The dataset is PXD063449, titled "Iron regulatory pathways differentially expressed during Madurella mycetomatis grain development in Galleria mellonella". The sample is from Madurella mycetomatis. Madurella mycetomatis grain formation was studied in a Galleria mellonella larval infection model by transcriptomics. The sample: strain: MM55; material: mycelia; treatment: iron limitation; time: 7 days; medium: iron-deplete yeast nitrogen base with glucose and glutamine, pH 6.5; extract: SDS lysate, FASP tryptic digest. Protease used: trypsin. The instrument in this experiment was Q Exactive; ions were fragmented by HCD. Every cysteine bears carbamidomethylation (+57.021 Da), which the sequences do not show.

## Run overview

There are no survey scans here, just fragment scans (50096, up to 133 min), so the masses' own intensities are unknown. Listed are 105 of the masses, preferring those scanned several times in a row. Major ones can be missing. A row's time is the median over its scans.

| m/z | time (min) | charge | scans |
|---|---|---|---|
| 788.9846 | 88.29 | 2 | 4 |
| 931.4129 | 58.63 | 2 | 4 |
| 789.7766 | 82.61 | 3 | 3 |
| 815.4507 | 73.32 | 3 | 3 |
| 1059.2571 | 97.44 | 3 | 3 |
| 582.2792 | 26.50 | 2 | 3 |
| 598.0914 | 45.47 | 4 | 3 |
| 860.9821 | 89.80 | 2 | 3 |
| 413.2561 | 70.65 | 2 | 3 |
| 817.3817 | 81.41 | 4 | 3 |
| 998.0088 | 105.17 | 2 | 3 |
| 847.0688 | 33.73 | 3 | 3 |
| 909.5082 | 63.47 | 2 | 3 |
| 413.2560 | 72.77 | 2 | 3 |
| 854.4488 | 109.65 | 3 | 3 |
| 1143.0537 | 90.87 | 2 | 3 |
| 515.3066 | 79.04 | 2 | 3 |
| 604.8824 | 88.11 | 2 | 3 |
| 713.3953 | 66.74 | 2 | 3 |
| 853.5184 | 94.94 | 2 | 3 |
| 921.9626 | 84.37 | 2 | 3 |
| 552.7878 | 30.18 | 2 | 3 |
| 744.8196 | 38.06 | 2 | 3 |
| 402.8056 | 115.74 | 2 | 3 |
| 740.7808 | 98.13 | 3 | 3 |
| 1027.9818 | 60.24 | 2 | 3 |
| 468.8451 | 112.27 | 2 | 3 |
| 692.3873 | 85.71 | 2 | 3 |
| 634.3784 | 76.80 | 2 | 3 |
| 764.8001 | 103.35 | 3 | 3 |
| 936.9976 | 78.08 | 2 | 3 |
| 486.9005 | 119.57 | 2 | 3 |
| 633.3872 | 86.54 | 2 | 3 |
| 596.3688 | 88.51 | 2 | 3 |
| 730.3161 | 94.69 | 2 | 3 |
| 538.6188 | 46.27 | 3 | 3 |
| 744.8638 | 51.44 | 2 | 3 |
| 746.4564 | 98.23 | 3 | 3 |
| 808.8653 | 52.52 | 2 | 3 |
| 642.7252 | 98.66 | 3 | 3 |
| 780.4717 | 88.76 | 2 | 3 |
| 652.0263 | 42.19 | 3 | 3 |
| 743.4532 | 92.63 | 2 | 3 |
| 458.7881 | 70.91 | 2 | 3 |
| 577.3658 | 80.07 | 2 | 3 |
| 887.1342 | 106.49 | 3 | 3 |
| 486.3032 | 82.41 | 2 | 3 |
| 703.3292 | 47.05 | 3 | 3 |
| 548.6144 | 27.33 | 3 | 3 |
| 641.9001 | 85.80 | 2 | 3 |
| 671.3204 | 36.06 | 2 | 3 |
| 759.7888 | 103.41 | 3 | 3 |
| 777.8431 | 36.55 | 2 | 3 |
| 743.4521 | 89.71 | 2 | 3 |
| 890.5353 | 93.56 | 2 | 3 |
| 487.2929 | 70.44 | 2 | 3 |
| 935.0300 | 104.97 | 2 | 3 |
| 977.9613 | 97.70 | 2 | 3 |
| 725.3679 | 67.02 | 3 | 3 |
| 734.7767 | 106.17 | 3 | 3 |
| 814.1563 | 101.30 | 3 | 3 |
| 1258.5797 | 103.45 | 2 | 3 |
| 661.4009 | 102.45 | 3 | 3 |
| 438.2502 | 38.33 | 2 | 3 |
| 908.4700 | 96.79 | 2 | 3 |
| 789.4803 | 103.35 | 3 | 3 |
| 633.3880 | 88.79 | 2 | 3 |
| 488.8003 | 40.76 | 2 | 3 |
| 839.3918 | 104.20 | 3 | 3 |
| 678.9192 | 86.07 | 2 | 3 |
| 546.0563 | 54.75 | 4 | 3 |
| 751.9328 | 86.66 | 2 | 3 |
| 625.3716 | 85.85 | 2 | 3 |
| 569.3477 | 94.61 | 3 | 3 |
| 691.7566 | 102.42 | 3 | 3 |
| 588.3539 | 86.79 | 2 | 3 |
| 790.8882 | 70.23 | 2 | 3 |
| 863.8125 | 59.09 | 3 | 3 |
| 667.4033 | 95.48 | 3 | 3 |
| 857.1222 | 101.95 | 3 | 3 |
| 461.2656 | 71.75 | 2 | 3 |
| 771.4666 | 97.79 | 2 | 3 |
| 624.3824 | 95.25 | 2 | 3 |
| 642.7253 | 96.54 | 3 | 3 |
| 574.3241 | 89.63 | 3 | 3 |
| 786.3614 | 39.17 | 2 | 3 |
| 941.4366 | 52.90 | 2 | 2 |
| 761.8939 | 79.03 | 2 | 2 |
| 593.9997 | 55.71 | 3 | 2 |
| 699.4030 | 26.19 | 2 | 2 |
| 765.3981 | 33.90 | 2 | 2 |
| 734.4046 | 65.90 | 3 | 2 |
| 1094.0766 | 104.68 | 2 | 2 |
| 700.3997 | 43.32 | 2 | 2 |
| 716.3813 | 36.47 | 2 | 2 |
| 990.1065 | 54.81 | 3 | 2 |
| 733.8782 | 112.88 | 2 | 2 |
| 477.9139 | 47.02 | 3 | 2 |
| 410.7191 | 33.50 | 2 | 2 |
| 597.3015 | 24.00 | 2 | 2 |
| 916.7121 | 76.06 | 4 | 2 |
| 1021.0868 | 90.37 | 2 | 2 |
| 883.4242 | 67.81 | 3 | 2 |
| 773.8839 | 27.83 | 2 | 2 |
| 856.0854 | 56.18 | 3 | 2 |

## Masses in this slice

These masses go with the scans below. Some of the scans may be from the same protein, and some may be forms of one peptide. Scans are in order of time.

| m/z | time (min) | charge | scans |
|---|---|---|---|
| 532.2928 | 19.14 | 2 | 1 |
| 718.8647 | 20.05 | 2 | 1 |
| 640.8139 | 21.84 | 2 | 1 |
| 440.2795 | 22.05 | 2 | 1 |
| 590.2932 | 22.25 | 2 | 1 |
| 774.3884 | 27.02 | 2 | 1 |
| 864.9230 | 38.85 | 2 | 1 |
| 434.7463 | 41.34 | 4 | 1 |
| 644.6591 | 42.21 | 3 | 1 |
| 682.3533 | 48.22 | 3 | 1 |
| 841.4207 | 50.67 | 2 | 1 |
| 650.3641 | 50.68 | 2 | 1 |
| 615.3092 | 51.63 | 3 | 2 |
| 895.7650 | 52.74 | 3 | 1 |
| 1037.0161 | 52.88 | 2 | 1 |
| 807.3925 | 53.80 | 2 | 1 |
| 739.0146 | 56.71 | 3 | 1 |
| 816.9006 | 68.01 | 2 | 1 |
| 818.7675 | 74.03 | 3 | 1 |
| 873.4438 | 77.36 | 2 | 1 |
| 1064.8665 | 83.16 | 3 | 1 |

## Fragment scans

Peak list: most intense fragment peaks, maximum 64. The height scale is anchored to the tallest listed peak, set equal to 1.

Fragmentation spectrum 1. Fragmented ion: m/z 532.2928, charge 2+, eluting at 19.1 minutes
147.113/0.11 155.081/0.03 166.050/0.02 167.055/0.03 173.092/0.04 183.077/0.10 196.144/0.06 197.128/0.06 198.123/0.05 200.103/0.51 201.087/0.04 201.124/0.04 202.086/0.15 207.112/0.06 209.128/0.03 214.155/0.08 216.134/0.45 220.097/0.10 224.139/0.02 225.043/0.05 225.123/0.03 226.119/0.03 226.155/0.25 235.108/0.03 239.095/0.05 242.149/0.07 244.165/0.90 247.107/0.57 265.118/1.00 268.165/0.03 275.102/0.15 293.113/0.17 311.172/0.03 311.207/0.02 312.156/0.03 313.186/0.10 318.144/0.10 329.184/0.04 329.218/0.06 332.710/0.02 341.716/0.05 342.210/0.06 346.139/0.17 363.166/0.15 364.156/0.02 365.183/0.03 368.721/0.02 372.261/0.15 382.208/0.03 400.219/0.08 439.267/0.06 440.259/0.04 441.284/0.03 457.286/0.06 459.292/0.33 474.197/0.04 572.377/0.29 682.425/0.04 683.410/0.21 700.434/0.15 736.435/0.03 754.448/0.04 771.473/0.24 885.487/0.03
Call: EYAQISKPK
Estimated confidence: 0.99
Lower-ranked matches: none
From: 60S ribosomal protein L34-B (MMYC01_203312, A0A175W8M3)
Fragment annotation: y1 = 147.113, internal SK-H2O = 198.123, internal AQ = 200.103, internal IS = 201.124, internal YA-CO = 207.112, internal QI-CO = 214.155, internal SK = 216.134, y2-H2O = 226.155, internal YA = 235.108, internal QI = 242.149, y2 = 244.165, a2 = 265.118, b2-H2O = 275.102, b2 = 293.113, internal QIS-H2O = 311.172, internal ISK-H2O = 311.207, internal AQI = 313.186, internal QIS = 329.184, internal ISK = 329.218, y6-H2O^2+ = 341.716, y6-NH3^2+ = 342.210, b3-H2O = 346.139, internal YAQ = 363.166, y3 = 372.261, internal AQIS = 400.219, y4-H2O = 441.284, y4 = 459.292, b4-H2O = 474.197, y5 = 572.377, y6-H2O = 682.425, y6-NH3 = 683.410, y6 = 700.434, y7-NH3 = 754.448, y7 = 771.473

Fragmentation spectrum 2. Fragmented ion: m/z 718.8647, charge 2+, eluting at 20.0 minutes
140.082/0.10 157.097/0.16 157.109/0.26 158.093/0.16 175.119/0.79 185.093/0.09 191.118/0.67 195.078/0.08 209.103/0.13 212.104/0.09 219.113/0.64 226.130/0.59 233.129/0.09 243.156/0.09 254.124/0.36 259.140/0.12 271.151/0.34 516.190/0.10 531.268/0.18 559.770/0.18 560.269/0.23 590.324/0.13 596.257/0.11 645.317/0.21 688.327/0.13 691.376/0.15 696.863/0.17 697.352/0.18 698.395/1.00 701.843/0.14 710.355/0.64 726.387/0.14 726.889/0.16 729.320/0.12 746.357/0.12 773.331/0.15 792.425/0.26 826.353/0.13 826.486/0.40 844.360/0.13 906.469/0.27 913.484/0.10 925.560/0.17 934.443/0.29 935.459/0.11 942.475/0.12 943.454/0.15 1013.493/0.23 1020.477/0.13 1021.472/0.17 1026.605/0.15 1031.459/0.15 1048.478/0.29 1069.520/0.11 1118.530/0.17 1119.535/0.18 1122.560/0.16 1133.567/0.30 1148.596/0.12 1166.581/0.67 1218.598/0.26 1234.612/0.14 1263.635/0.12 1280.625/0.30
Call: RNPYNTTSNLTR
Estimated confidence: 0.99
Lower-ranked matches: none
From: 60S ribosomal protein L34-B (MMYC01_203312, A0A175W8M3)
Fragment annotation: y1-H2O = 157.109, y1-NH3 = 158.093, y1 = 175.119, a2 = 243.156, b2-NH3 = 254.124, y2-NH3 = 259.140, b2 = 271.151, b4 = 531.268, y5 = 590.324, b5 = 645.317, y6 = 691.376, p-NH3^2+ = 710.355, b6-NH3 = 729.320, b6 = 746.357, y7 = 792.425, y8 = 906.469, b8 = 934.443, b9-NH3 = 1031.459, b9 = 1048.478, y9 = 1069.520, y10 = 1166.581, y11 = 1280.625

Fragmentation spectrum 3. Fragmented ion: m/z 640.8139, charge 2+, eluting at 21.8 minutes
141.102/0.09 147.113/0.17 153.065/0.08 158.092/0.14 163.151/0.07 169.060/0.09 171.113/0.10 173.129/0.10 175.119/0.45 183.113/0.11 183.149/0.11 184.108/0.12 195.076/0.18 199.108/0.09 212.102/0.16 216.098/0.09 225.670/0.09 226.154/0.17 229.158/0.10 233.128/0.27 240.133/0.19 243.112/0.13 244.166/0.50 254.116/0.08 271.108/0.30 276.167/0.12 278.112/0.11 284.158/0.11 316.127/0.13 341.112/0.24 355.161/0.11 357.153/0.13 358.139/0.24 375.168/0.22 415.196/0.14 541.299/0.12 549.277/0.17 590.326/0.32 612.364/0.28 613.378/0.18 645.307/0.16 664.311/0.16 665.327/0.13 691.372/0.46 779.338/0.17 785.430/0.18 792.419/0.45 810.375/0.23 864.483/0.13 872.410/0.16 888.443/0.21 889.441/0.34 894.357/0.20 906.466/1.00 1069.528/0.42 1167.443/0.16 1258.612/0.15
Relative to scan 2, this peptide measures about 156.10 Da lighter. The peaks in common include scan 2's y1, y5, y6, y7, y8 and y9. Moved by the same mass: scan 2's b4 to 375.168 (b3 here).
Call: NPYNTTSNLTR
Estimated confidence: 0.99
Lower-ranked matches: none
From: 60S ribosomal protein L34-B (MMYC01_203312, A0A175W8M3)
Fragment annotation: y1-NH3 = 158.092, y1 = 175.119, a2 = 184.108, b2-NH3 = 195.076, b2 = 212.102, internal NT = 216.098, y2 = 276.167, internal YN = 278.112, b3-H2O = 357.153, b3-NH3 = 358.139, b3 = 375.168, y5 = 590.326, y6 = 691.372, y7 = 792.419, y8-H2O = 888.443, y8-NH3 = 889.441, y8 = 906.466, y9 = 1069.528

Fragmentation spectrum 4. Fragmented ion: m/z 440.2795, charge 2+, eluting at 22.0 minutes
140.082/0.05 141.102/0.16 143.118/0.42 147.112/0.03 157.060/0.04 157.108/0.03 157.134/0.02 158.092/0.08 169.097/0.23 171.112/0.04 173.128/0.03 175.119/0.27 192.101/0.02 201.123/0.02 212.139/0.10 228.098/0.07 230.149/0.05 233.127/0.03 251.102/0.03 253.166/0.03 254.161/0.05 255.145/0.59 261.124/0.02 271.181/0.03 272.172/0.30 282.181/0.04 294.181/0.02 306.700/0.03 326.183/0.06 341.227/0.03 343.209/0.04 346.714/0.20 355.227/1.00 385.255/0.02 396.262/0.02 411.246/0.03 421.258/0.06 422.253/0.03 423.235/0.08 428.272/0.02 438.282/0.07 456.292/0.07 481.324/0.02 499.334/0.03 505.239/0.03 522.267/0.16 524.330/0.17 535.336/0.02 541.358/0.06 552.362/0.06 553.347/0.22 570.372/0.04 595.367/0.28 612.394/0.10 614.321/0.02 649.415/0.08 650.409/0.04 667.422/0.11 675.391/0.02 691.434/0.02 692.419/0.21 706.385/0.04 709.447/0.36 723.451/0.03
Call: GIPALRPR
Estimated confidence: 0.99
Lower-ranked matches: none
From: 60S ribosomal protein L34-B (MMYC01_203312, A0A175W8M3)
Fragment annotation: internal PA-CO = 141.102, a2 = 143.118, y1-H2O = 157.108, y1-NH3 = 158.092, internal PA = 169.097, b2 = 171.112, y1 = 175.119, y2-H2O = 254.161, y2-NH3 = 255.145, y4^2+ = 271.181, y2 = 272.172, internal IPA = 282.181, y5^2+ = 306.700, internal ALR = 341.227, y6-NH3^2+ = 346.714, y6^2+ = 355.227, y3-NH3 = 411.246, y3 = 428.272, internal PALR = 438.282, y4-NH3 = 524.330, internal PALRP = 535.336, y4 = 541.358, y5-NH3 = 595.367, y5 = 612.394, y6-NH3 = 692.419, y6 = 709.447

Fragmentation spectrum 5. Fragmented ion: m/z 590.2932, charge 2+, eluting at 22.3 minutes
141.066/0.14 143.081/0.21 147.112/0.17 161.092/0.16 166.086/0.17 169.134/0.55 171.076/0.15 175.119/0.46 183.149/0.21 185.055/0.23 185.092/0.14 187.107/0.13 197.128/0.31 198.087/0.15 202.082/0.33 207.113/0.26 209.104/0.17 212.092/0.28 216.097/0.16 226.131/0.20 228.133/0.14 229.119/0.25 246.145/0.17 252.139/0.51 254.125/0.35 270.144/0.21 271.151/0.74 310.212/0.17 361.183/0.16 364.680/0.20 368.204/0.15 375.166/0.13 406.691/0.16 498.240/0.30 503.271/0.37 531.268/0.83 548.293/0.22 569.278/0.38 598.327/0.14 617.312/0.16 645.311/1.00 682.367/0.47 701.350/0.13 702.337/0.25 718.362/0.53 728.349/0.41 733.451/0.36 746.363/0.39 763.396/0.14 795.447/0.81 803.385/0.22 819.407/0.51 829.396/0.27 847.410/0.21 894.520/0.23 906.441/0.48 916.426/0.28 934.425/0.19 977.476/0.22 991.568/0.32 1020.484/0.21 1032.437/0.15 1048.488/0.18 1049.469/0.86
Against scan 2, this peptide measures about 257.14 Da lighter. Shared peaks include that scan's b2, b4, b5, b6, b8 and b9.
Call: RNPYNTTSNL
Estimated confidence: 0.99
Lower-ranked matches: none
From: 60S ribosomal protein L34-B (MMYC01_203312, A0A175W8M3)
Fragment annotation: y2-H2O = 228.133, y2-NH3 = 229.119, y2 = 246.145, b2-NH3 = 254.125, b2 = 271.151, b6-H2O^2+ = 364.680, b3 = 368.204, internal NPY = 375.166, a4 = 503.271, b4 = 531.268, a5 = 617.312, b5 = 645.311, a6 = 718.362, b6-H2O = 728.349, b6 = 746.363, a7 = 819.407, b7-H2O = 829.396, b7 = 847.410, a8 = 906.441, b8-H2O = 916.426, b8 = 934.425, a9 = 1020.484, b9 = 1048.488

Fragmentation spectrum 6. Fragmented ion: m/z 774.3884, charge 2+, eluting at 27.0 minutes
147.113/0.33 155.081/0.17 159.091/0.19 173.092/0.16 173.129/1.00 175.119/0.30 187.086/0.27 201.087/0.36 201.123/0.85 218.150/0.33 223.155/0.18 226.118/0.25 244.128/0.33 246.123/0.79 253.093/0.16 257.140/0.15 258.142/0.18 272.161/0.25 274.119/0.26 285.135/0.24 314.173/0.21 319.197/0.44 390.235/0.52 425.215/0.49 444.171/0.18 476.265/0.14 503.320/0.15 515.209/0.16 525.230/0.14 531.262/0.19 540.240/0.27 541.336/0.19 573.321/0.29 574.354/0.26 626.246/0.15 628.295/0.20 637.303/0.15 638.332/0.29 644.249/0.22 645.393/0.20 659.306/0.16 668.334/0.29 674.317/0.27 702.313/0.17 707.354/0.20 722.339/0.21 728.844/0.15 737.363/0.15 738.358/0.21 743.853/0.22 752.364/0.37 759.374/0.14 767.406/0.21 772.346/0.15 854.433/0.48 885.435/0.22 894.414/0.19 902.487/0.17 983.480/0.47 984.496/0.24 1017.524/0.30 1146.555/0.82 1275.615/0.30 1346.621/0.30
Call: SWKEDEQAAIATAK
Estimated confidence: 0.99
Lower-ranked matches: none
From: E2 ubiquitin-conjugating enzyme (MMYC01_202084, A0A175WBM8)
Fragment annotation: y1 = 147.113, W immonium = 159.091, y2-NH3 = 201.123, y2 = 218.150, internal ATA-H2O = 226.118, internal ATA = 244.128, a2 = 246.123, b2 = 274.119, y3 = 319.197, y4 = 390.235, internal DEQA = 444.171, y5 = 503.320, b4 = 531.262, y6 = 574.354, y7 = 645.393, y9 = 902.487, y10 = 1017.524, y11 = 1146.555

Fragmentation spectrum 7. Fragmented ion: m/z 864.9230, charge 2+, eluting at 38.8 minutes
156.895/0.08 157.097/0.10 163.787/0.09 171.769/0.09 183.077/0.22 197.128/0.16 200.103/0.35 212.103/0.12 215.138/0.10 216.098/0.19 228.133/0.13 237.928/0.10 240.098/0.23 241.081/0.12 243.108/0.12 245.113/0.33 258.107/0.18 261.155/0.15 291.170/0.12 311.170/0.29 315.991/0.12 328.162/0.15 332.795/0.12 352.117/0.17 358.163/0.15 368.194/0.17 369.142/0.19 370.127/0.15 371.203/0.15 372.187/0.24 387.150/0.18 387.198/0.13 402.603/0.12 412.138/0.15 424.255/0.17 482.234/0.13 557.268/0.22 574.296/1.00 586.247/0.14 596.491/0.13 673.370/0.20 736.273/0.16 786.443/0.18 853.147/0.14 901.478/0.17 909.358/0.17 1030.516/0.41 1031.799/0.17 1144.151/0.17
Call: AQQEEIEDLVGQQNK
Estimated confidence: 0.99
Lower-ranked matches: none
From: Structural maintenance of chromosomes protein (MMYC01_207576, A0A175VV81)
Fragment annotation: b2-NH3 = 183.077, b2 = 200.103, y2 = 261.155, b3 = 328.162, internal IED = 358.163, internal QEE-H2O = 369.142, y3-H2O = 371.203, y3-NH3 = 372.187, internal QEE = 387.150, y5-NH3 = 557.268, y5 = 574.296, b5 = 586.247, y6 = 673.370, y7 = 786.443, y8 = 901.478, y9 = 1030.516

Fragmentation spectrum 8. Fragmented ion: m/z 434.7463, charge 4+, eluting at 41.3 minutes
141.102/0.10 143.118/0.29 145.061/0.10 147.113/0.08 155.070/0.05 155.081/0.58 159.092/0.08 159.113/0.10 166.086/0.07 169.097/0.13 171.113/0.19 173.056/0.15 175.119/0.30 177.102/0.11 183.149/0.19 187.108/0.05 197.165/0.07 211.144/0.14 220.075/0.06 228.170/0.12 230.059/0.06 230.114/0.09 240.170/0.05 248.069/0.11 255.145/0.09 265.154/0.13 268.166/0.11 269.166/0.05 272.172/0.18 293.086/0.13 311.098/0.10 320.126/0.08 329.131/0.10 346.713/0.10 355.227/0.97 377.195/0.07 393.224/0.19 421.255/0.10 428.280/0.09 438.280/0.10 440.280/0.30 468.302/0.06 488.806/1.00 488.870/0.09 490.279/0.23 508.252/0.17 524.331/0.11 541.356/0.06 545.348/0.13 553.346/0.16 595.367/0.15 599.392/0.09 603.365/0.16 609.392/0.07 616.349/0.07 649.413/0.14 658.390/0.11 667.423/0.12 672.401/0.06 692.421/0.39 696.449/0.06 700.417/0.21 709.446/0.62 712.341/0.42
Against scan 4, this peptide measures about 856.41 Da heavier. Recurring here: that scan's y1, y2, y4, y6 and y6^2+.
Call: GDCSVKLPGIPALRPR
Estimated confidence: 0.99
Lower-ranked matches: none
From: 60S ribosomal protein L34-B (MMYC01_203312, A0A175W8M3)
Fragment annotation: internal PA-CO = 141.102, internal GI-CO = 143.118, a2 = 145.061, internal PG = 155.081, internal SV-CO = 159.113, internal PA = 169.097, internal GI = 171.113, b2 = 173.056, y1 = 175.119, internal LP-CO = 183.149, internal SV = 187.108, internal LP = 211.144, internal CS-CO = 220.075, internal VK = 228.170, internal CS-H2O = 230.059, internal CS = 248.069, y2-NH3 = 255.145, internal LPG = 268.166, y2 = 272.172, y6-NH3^2+ = 346.713, y6^2+ = 355.227, internal PALR = 438.280, y8^2+ = 440.280, y9^2+ = 488.806, y4-NH3 = 524.331, y4 = 541.356, y10^2+ = 545.348, y5-NH3 = 595.367, y11^2+ = 609.392, y6-NH3 = 692.421, y6 = 709.446

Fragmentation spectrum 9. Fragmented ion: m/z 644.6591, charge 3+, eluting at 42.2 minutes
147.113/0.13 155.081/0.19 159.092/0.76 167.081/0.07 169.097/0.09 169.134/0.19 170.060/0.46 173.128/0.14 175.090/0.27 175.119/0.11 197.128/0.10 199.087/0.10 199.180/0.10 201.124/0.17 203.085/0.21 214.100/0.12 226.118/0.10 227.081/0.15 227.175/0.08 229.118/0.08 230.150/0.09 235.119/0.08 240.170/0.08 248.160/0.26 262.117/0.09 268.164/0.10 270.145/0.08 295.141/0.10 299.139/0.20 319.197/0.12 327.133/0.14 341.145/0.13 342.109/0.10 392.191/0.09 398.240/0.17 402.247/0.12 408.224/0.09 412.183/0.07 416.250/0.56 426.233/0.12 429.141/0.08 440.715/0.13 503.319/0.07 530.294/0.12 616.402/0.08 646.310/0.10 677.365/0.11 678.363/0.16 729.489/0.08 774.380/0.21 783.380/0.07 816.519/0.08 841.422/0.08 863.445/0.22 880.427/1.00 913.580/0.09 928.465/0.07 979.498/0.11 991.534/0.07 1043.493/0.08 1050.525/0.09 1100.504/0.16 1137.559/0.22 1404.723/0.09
Call: MAEPVPGISAVPHEDNLR
Estimated confidence: 0.99
Lower-ranked matches: none
From: E2 ubiquitin-conjugating enzyme (MMYC01_202084, A0A175WBM8)
Fragment annotation: a2 = 175.090, y1 = 175.119, b2 = 203.085, internal PGI = 268.164, y6^2+ = 392.191, y3 = 402.247, internal PGISA = 426.233, y7^2+ = 440.715, y5 = 646.310, y6 = 783.380, y7 = 880.427, y8 = 979.498, y9 = 1050.525, y10 = 1137.559, y13 = 1404.723

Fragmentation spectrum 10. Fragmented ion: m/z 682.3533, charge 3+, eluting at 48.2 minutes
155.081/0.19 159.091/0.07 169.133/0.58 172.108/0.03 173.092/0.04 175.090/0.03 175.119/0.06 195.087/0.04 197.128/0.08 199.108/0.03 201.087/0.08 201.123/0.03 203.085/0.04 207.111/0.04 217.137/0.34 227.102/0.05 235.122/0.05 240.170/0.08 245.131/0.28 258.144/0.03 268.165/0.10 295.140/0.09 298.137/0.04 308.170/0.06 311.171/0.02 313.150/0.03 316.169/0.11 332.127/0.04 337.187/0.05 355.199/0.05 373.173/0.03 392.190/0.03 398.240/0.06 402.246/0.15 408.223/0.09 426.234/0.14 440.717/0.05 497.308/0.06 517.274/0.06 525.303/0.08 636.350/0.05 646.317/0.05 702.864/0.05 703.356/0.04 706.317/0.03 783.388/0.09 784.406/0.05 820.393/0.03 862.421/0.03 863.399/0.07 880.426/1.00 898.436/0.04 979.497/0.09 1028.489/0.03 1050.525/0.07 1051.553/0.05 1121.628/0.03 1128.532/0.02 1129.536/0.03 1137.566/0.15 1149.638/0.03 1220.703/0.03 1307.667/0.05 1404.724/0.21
Compared with scan 9, this peptide measures about 113.08 Da heavier. Recurring here: that scan's y5, y6^2+, y7, y7^2+, y8, y9, y10 and y13. Moved by the same mass: scan 9's b2 to 316.169 (b3 here).
Call: LMAEPVPGISAVPHEDNLR
Estimated confidence: 0.99
Lower-ranked matches: none
From: E2 ubiquitin-conjugating enzyme (MMYC01_202084, A0A175WBM8)
Fragment annotation: internal PG = 155.081, internal PV-CO = 169.133, internal AE-CO = 173.092, internal MA-CO = 175.090, y1 = 175.119, internal PV = 197.128, internal EP-CO = 199.108, internal AE = 201.087, internal IS = 201.123, internal MA = 203.085, a2 = 217.137, internal EP = 227.102, b2 = 245.131, internal GIS = 258.144, internal PGI = 268.165, internal AEP = 298.137, b3 = 316.169, internal MAE = 332.127, internal PGIS = 355.199, y6^2+ = 392.190, y3 = 402.246, internal PGISA = 426.234, y7^2+ = 440.717, y4 = 517.274, internal PGISAV = 525.303, y5 = 646.317, y13^2+ = 702.864, internal PHEDNL = 706.317, y7-H2O = 862.421, y7-NH3 = 863.399, y7 = 880.426, y8 = 979.497, y9 = 1050.525, y10 = 1137.566, y12 = 1307.667, y13 = 1404.724

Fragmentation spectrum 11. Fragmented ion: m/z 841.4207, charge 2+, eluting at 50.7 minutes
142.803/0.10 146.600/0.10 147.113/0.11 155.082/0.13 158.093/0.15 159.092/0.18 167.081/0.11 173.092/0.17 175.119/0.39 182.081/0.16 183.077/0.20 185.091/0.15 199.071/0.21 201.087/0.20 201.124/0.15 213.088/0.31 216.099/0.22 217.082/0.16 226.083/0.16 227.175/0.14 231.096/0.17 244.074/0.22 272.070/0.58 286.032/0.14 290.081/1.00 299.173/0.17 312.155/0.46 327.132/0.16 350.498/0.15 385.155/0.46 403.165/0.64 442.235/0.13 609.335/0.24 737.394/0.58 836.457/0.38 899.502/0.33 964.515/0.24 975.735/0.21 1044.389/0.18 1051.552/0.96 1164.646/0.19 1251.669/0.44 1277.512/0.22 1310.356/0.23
Call: EAETSLSQVQSYIAR
Estimated confidence: 0.99
Lower-ranked matches: none
From: Structural maintenance of chromosomes protein (MMYC01_207576, A0A175VV81)
Fragment annotation: y1-NH3 = 158.093, a2 = 173.092, y1 = 175.119, b2-H2O = 183.077, b2 = 201.087, y5 = 609.335, y6 = 737.394, y7 = 836.457, y8 = 964.515, y9 = 1051.552, y10 = 1164.646, y11 = 1251.669

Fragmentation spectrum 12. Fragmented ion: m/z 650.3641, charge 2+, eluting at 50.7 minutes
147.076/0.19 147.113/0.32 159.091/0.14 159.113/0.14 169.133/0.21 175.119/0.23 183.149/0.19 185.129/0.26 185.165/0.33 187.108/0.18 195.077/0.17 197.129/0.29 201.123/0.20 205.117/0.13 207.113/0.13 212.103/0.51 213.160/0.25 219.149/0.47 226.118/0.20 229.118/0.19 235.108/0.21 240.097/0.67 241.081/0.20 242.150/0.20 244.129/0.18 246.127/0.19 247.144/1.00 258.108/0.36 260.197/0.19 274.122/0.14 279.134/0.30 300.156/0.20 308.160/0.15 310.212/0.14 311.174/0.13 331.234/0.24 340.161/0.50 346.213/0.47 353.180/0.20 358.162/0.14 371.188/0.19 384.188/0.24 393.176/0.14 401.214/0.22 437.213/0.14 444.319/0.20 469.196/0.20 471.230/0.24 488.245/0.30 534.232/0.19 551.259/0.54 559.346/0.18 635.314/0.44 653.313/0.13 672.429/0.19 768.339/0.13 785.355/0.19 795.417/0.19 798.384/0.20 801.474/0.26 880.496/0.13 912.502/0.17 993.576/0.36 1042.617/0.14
Call: EQLQEIDLAIK
Estimated confidence: 0.99
Lower-ranked matches: none
From: Structural maintenance of chromosomes protein (MMYC01_207576, A0A175VV81)
Fragment annotation: y1 = 147.113, b2-H2O = 240.097, b2-NH3 = 241.081, b2 = 258.108, y2 = 260.197, internal DLA = 300.156, y3 = 331.234, b3-H2O = 353.180, internal EID = 358.162, b3 = 371.188, y4 = 444.319, y5 = 559.346, y6 = 672.429, y7 = 801.474, y8-NH3 = 912.502, y9 = 1042.617

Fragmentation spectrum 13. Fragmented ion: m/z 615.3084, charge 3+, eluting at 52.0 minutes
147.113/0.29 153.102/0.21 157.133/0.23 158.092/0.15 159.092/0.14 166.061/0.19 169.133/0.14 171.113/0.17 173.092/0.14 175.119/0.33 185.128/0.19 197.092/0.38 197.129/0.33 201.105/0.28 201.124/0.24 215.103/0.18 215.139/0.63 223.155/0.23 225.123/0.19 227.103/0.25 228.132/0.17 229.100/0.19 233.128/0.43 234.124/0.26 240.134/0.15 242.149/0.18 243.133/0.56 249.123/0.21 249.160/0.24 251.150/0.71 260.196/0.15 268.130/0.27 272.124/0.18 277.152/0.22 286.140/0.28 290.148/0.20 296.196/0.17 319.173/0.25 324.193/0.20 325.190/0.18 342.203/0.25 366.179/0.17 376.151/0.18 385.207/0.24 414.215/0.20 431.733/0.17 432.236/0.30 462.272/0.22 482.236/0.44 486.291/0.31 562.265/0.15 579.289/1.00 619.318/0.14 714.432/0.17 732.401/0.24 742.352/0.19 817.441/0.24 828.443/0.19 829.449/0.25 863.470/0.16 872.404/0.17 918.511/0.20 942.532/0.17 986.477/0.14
Call: no peptide assigned

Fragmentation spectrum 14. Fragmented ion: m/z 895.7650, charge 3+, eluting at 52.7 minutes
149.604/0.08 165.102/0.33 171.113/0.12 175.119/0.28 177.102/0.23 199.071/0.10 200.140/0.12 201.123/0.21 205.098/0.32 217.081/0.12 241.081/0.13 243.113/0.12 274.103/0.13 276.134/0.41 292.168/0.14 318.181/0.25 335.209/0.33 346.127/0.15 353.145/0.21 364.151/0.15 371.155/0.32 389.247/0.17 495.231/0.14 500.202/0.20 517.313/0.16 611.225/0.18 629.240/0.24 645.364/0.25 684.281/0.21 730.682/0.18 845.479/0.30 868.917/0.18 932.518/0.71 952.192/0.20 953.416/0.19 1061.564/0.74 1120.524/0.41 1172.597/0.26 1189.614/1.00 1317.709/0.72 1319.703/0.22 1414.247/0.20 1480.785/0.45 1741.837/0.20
Call: LGFQPGSEEEMYKQESSLQQTIR
Estimated confidence: 0.99
Lower-ranked matches: none
From: Structural maintenance of chromosomes protein (MMYC01_207576, A0A175VV81)
Fragment annotation: b2 = 171.113, y1 = 175.119, internal GF-CO = 177.102, internal SE-H2O = 199.071, internal SL = 201.123, internal GF = 205.098, internal SE = 217.081, internal GSE = 274.103, internal FQ = 276.134, b3 = 318.181, internal SEE = 346.127, internal PGSE = 371.155, y3 = 389.247, y4 = 517.313, internal PGSEEE = 629.240, y5 = 645.364, y7 = 845.479, y8 = 932.518, y9 = 1061.564, y19^2+ = 1120.524, y10-NH3 = 1172.597, y10 = 1189.614, y11 = 1317.709, y12 = 1480.785

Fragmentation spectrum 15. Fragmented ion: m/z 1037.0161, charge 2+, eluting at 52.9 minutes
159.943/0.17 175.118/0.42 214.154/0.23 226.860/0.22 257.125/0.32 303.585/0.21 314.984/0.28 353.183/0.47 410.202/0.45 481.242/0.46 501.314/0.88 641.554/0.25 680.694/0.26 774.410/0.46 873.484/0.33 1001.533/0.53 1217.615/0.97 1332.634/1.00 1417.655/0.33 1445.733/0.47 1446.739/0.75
Call: ELQGAQLDSEQVSADLAAAR picked at isotope +1
Estimated confidence: 0.90
Lower-ranked matches: none
From: Structural maintenance of chromosomes protein (MMYC01_207576, A0A175VV81)
Fragment annotation: y1 = 175.118, internal QGA = 257.125, b3-H2O = 353.183, b4-H2O = 410.202, b5-H2O = 481.242, y5 = 501.314, y8 = 774.410, y9 = 873.484, y10 = 1001.533, y12 = 1217.615, y13 = 1332.634, y14 = 1445.733, y14 13C = 1446.739

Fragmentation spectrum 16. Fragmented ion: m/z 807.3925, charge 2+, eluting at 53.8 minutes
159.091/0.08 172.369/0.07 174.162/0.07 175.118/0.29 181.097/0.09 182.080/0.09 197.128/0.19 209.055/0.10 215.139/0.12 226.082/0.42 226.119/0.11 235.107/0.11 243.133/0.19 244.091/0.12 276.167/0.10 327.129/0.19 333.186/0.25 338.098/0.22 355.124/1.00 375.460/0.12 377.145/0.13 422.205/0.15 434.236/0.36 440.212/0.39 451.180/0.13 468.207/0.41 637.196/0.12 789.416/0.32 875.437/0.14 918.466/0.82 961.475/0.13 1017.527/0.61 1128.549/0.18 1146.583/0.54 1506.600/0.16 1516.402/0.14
Call: (-17.03)-QNEIEVENQLTGTR
Estimated confidence: 0.99
Lower-ranked matches: none
From: Aspartic-type endopeptidase opsB (MMYC01_209269, A0A175VV85)
Fragment annotation: y1 = 175.118, internal LT-H2O = 197.128, b2-NH3 = 209.055, internal LT = 215.139, b2 = 226.082, internal EI = 243.133, internal NE = 244.091, y2 = 276.167, a3 = 327.129, y3 = 333.186, b3-NH3 = 338.098, b3 = 355.124, y4 = 434.236, a4 = 440.212, b4-NH3 = 451.180, b4 = 468.207, y7 = 789.416, y8 = 918.466, y9 = 1017.527, y10-H2O = 1128.549, y10 = 1146.583

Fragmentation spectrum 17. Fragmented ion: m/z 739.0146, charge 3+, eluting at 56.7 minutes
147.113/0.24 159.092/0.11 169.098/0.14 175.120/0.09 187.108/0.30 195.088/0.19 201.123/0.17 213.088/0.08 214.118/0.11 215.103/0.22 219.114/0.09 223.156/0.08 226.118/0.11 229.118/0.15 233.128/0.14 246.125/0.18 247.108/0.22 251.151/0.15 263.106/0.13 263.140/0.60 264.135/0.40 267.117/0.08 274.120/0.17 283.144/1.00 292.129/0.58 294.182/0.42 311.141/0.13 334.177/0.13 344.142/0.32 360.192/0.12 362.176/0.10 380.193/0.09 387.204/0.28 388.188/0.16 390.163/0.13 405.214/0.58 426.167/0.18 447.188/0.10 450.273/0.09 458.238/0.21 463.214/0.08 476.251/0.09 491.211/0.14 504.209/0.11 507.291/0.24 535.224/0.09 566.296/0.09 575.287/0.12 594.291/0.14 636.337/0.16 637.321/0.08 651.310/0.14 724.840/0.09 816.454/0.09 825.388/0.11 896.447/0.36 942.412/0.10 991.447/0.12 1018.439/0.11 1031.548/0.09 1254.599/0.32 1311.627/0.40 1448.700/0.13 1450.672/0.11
Call: YFDVEIHGPSSSPYEGGVFK
Estimated confidence: 0.99
Lower-ranked matches: none
From: E2 ubiquitin-conjugating enzyme (MMYC01_202084, A0A175WBM8)
Fragment annotation: y1 = 147.113, internal GGV = 214.118, a2 = 283.144, y2 = 294.182, b2 = 311.141, internal EIH = 380.193, b3 = 426.167, internal PYEG = 447.188, y4 = 450.273, internal FDVE = 491.211, internal PYEGG = 504.209, y5 = 507.291, y6 = 636.337, y14^2+ = 724.840, y8 = 896.447, y12 = 1254.599, y13 = 1311.627, y14 = 1448.700

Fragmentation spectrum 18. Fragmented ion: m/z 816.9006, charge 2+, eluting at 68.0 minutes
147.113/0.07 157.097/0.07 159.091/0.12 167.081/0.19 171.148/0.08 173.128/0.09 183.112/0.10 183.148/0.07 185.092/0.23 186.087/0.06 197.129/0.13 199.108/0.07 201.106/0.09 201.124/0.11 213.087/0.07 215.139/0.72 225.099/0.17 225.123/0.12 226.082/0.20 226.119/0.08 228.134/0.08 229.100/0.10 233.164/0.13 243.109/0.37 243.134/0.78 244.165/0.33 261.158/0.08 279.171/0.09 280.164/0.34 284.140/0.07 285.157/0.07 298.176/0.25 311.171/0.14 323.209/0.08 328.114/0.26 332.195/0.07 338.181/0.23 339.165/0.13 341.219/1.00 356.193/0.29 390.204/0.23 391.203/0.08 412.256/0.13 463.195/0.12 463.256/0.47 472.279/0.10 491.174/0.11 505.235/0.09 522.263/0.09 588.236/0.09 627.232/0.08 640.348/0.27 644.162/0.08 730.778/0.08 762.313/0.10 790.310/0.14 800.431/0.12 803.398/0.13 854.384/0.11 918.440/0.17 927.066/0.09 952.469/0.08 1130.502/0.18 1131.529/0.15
Call: ELFLPDDYPMAPPK
Estimated confidence: 0.99
Lower-ranked matches: none
From: E2 ubiquitin-conjugating enzyme (MMYC01_202084, A0A175WBM8)
Fragment annotation: y1 = 147.113, a2 = 215.139, b2-H2O = 225.123, b2 = 243.134, y2 = 244.165, y3-H2O = 323.209, internal PDD = 328.114, y3 = 341.219, b3 = 390.204, y4 = 412.256, internal PDDY = 491.174, y6 = 640.348, y8 = 918.440

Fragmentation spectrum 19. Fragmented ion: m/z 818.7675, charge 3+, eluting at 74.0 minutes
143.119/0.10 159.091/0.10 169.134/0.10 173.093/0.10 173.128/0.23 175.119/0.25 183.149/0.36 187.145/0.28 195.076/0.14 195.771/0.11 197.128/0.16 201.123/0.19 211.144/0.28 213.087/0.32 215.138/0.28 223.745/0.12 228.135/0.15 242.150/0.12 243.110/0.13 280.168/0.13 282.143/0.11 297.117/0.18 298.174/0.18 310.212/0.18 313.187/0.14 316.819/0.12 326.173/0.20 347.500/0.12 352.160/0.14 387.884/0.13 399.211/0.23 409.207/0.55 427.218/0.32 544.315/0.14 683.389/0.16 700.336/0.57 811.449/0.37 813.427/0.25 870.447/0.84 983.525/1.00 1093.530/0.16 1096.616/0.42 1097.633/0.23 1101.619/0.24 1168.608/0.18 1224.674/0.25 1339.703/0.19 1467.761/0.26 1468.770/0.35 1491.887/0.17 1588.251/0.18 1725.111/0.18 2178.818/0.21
Call: ETLTIGSATIENQIIGIATESHR
Estimated confidence: 0.90
Lower-ranked matches: none
From: Aspartic-type endopeptidase opsB (MMYC01_209269, A0A175VV85)
Fragment annotation: y1 = 175.119, b2-H2O = 213.087, internal GIA = 242.150, b3-H2O = 326.173, y3 = 399.211, b4-H2O = 427.218, y6 = 700.336, y7 = 813.427, y8 = 870.447, y9 = 983.525, y10 = 1096.616, y11 = 1224.674, y13 = 1467.761, y13 13C = 1468.770

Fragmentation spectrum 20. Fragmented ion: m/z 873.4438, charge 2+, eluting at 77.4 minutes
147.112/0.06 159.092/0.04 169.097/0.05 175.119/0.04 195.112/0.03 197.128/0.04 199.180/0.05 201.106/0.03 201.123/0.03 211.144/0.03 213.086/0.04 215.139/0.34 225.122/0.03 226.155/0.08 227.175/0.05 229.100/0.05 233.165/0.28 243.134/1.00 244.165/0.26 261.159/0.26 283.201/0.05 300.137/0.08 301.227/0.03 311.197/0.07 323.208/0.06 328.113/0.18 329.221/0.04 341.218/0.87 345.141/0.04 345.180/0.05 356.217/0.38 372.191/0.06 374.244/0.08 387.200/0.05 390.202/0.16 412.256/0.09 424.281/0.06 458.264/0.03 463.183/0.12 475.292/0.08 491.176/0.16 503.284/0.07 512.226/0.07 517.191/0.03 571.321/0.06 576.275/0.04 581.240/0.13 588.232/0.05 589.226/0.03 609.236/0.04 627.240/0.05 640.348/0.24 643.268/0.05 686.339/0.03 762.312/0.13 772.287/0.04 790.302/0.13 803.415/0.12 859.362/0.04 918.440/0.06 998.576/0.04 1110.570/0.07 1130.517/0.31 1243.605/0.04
Compared with scan 18, this peptide measures about 113.09 Da heavier. Recurring here: scan 18's y1, y2, y3, y4, y6 and y8. Moved by the same mass: that scan's b2 to 356.217 (b3 here), b3 to 503.284 (b4 here).
Call: LELFLPDDYPMAPPK
Estimated confidence: 0.99
Lower-ranked matches: none
From: E2 ubiquitin-conjugating enzyme (MMYC01_202084, A0A175WBM8)
Fragment annotation: y1 = 147.112, internal AP = 169.097, internal PP = 195.112, internal PM-CO = 201.106, internal LP = 211.144, internal PD = 213.086, a2 = 215.139, b2-H2O = 225.122, y2-H2O = 226.155, internal PM = 229.100, internal LF-CO = 233.165, b2 = 243.134, y2 = 244.165, internal LF = 261.159, internal PMA = 300.137, y3-H2O = 323.208, internal PDD = 328.113, y3 = 341.218, b3 = 356.217, internal ELF-H2O = 372.191, internal LFL = 374.244, internal ELF = 390.202, y4 = 412.256, a4 = 475.292, internal PDDY = 491.176, b4 = 503.284, internal PDDYP = 588.232, y6 = 640.348, y7 = 803.415, y8 = 918.440, y10 = 1130.517, y11 = 1243.605

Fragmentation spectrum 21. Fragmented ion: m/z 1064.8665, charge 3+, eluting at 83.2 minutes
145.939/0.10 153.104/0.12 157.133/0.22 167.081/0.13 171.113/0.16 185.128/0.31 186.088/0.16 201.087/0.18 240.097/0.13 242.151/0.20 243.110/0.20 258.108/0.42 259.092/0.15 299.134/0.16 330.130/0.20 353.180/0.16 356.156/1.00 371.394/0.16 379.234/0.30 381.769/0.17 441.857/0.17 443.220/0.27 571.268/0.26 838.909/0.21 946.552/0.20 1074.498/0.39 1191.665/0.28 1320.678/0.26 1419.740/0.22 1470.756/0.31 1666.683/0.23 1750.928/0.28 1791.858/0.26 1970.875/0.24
Call: LAEEQISGNSSSSIIQEVENMKETISQLK
Estimated confidence: 0.60
Lower-ranked matches: none
From: Structural maintenance of chromosomes protein (MMYC01_207576, A0A175VV81), if the peptide is right
Fragment annotation: a2 = 157.133, b2 = 185.128, internal AEE = 330.130, b4 = 443.220, b5 = 571.268, y8 = 946.552, y11 = 1320.678, y12 = 1419.740

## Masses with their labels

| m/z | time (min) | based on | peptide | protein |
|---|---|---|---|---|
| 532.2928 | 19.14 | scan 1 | EYAQISKPK | 60S ribosomal protein L34-B (A0A175W8M3) |
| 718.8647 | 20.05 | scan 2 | RNPYNTTSNLTR | 60S ribosomal protein L34-B (A0A175W8M3) |
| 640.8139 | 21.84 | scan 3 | NPYNTTSNLTR | 60S ribosomal protein L34-B (A0A175W8M3) |
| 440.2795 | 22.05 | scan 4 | GIPALRPR | 60S ribosomal protein L34-B (A0A175W8M3) |
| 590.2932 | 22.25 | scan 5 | RNPYNTTSNL | 60S ribosomal protein L34-B (A0A175W8M3) |
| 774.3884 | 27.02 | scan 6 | SWKEDEQAAIATAK | E2 ubiquitin-conjugating enzyme (A0A175WBM8) |
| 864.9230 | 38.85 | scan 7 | AQQEEIEDLVGQQNK | Structural maintenance of chromosomes protein (A0A175VV81) |
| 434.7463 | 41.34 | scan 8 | GDCSVKLPGIPALRPR | 60S ribosomal protein L34-B (A0A175W8M3) |
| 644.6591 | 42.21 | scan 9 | MAEPVPGISAVPHEDNLR | E2 ubiquitin-conjugating enzyme (A0A175WBM8) |
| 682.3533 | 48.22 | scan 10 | LMAEPVPGISAVPHEDNLR | E2 ubiquitin-conjugating enzyme (A0A175WBM8) |
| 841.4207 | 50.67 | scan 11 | EAETSLSQVQSYIAR | Structural maintenance of chromosomes protein (A0A175VV81) |
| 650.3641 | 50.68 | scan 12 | EQLQEIDLAIK | Structural maintenance of chromosomes protein (A0A175VV81) |
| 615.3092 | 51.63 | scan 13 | unlabelled | - |
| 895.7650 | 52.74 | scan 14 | LGFQPGSEEEMYKQESSLQQTIR | Structural maintenance of chromosomes protein (A0A175VV81) |
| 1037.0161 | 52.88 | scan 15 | ELQGAQLDSEQVSADLAAAR picked at isotope +1 | Structural maintenance of chromosomes protein (A0A175VV81) |
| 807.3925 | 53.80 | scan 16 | (-17.03)-QNEIEVENQLTGTR | Aspartic-type endopeptidase opsB (A0A175VV85) |
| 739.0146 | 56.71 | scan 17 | YFDVEIHGPSSSPYEGGVFK | E2 ubiquitin-conjugating enzyme (A0A175WBM8) |
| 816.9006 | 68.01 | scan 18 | ELFLPDDYPMAPPK | E2 ubiquitin-conjugating enzyme (A0A175WBM8) |
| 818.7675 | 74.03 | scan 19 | ETLTIGSATIENQIIGIATESHR | Aspartic-type endopeptidase opsB (A0A175VV85) |
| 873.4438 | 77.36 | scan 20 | LELFLPDDYPMAPPK | E2 ubiquitin-conjugating enzyme (A0A175WBM8) |
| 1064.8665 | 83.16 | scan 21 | LAEEQISGNSSSSIIQEVENMKETISQLK (uncertain) | Structural maintenance of chromosomes protein (A0A175VV81), if the peptide is right |

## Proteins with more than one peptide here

- Scans 1, 2, 3, 4, 5 and 8: 6 peptides of 60S ribosomal protein L34-B (MMYC01_203312, A0A175W8M3). These scans cover residues 11-22 and 46-70 of its 116 residues.
- Scans 6, 9, 10, 17, 18 and 20: 6 peptides of E2 ubiquitin-conjugating enzyme (MMYC01_202084, A0A175WBM8). These scans cover residues 14-67 and 127-140 of its 150 residues.
- Scans 7, 11, 12, 14 and 15: 5 peptides of Structural maintenance of chromosomes protein (MMYC01_207576, A0A175VV81). These scans cover residues 469-491, 692-706 and 820-865 of its 1179 residues. Scan 21 may belong here too.
- Scans 16 and 19: 2 peptides of Aspartic-type endopeptidase opsB (MMYC01_209269, A0A175VV85). These scans cover residues 54-67 and 144-166 of its 490 residues.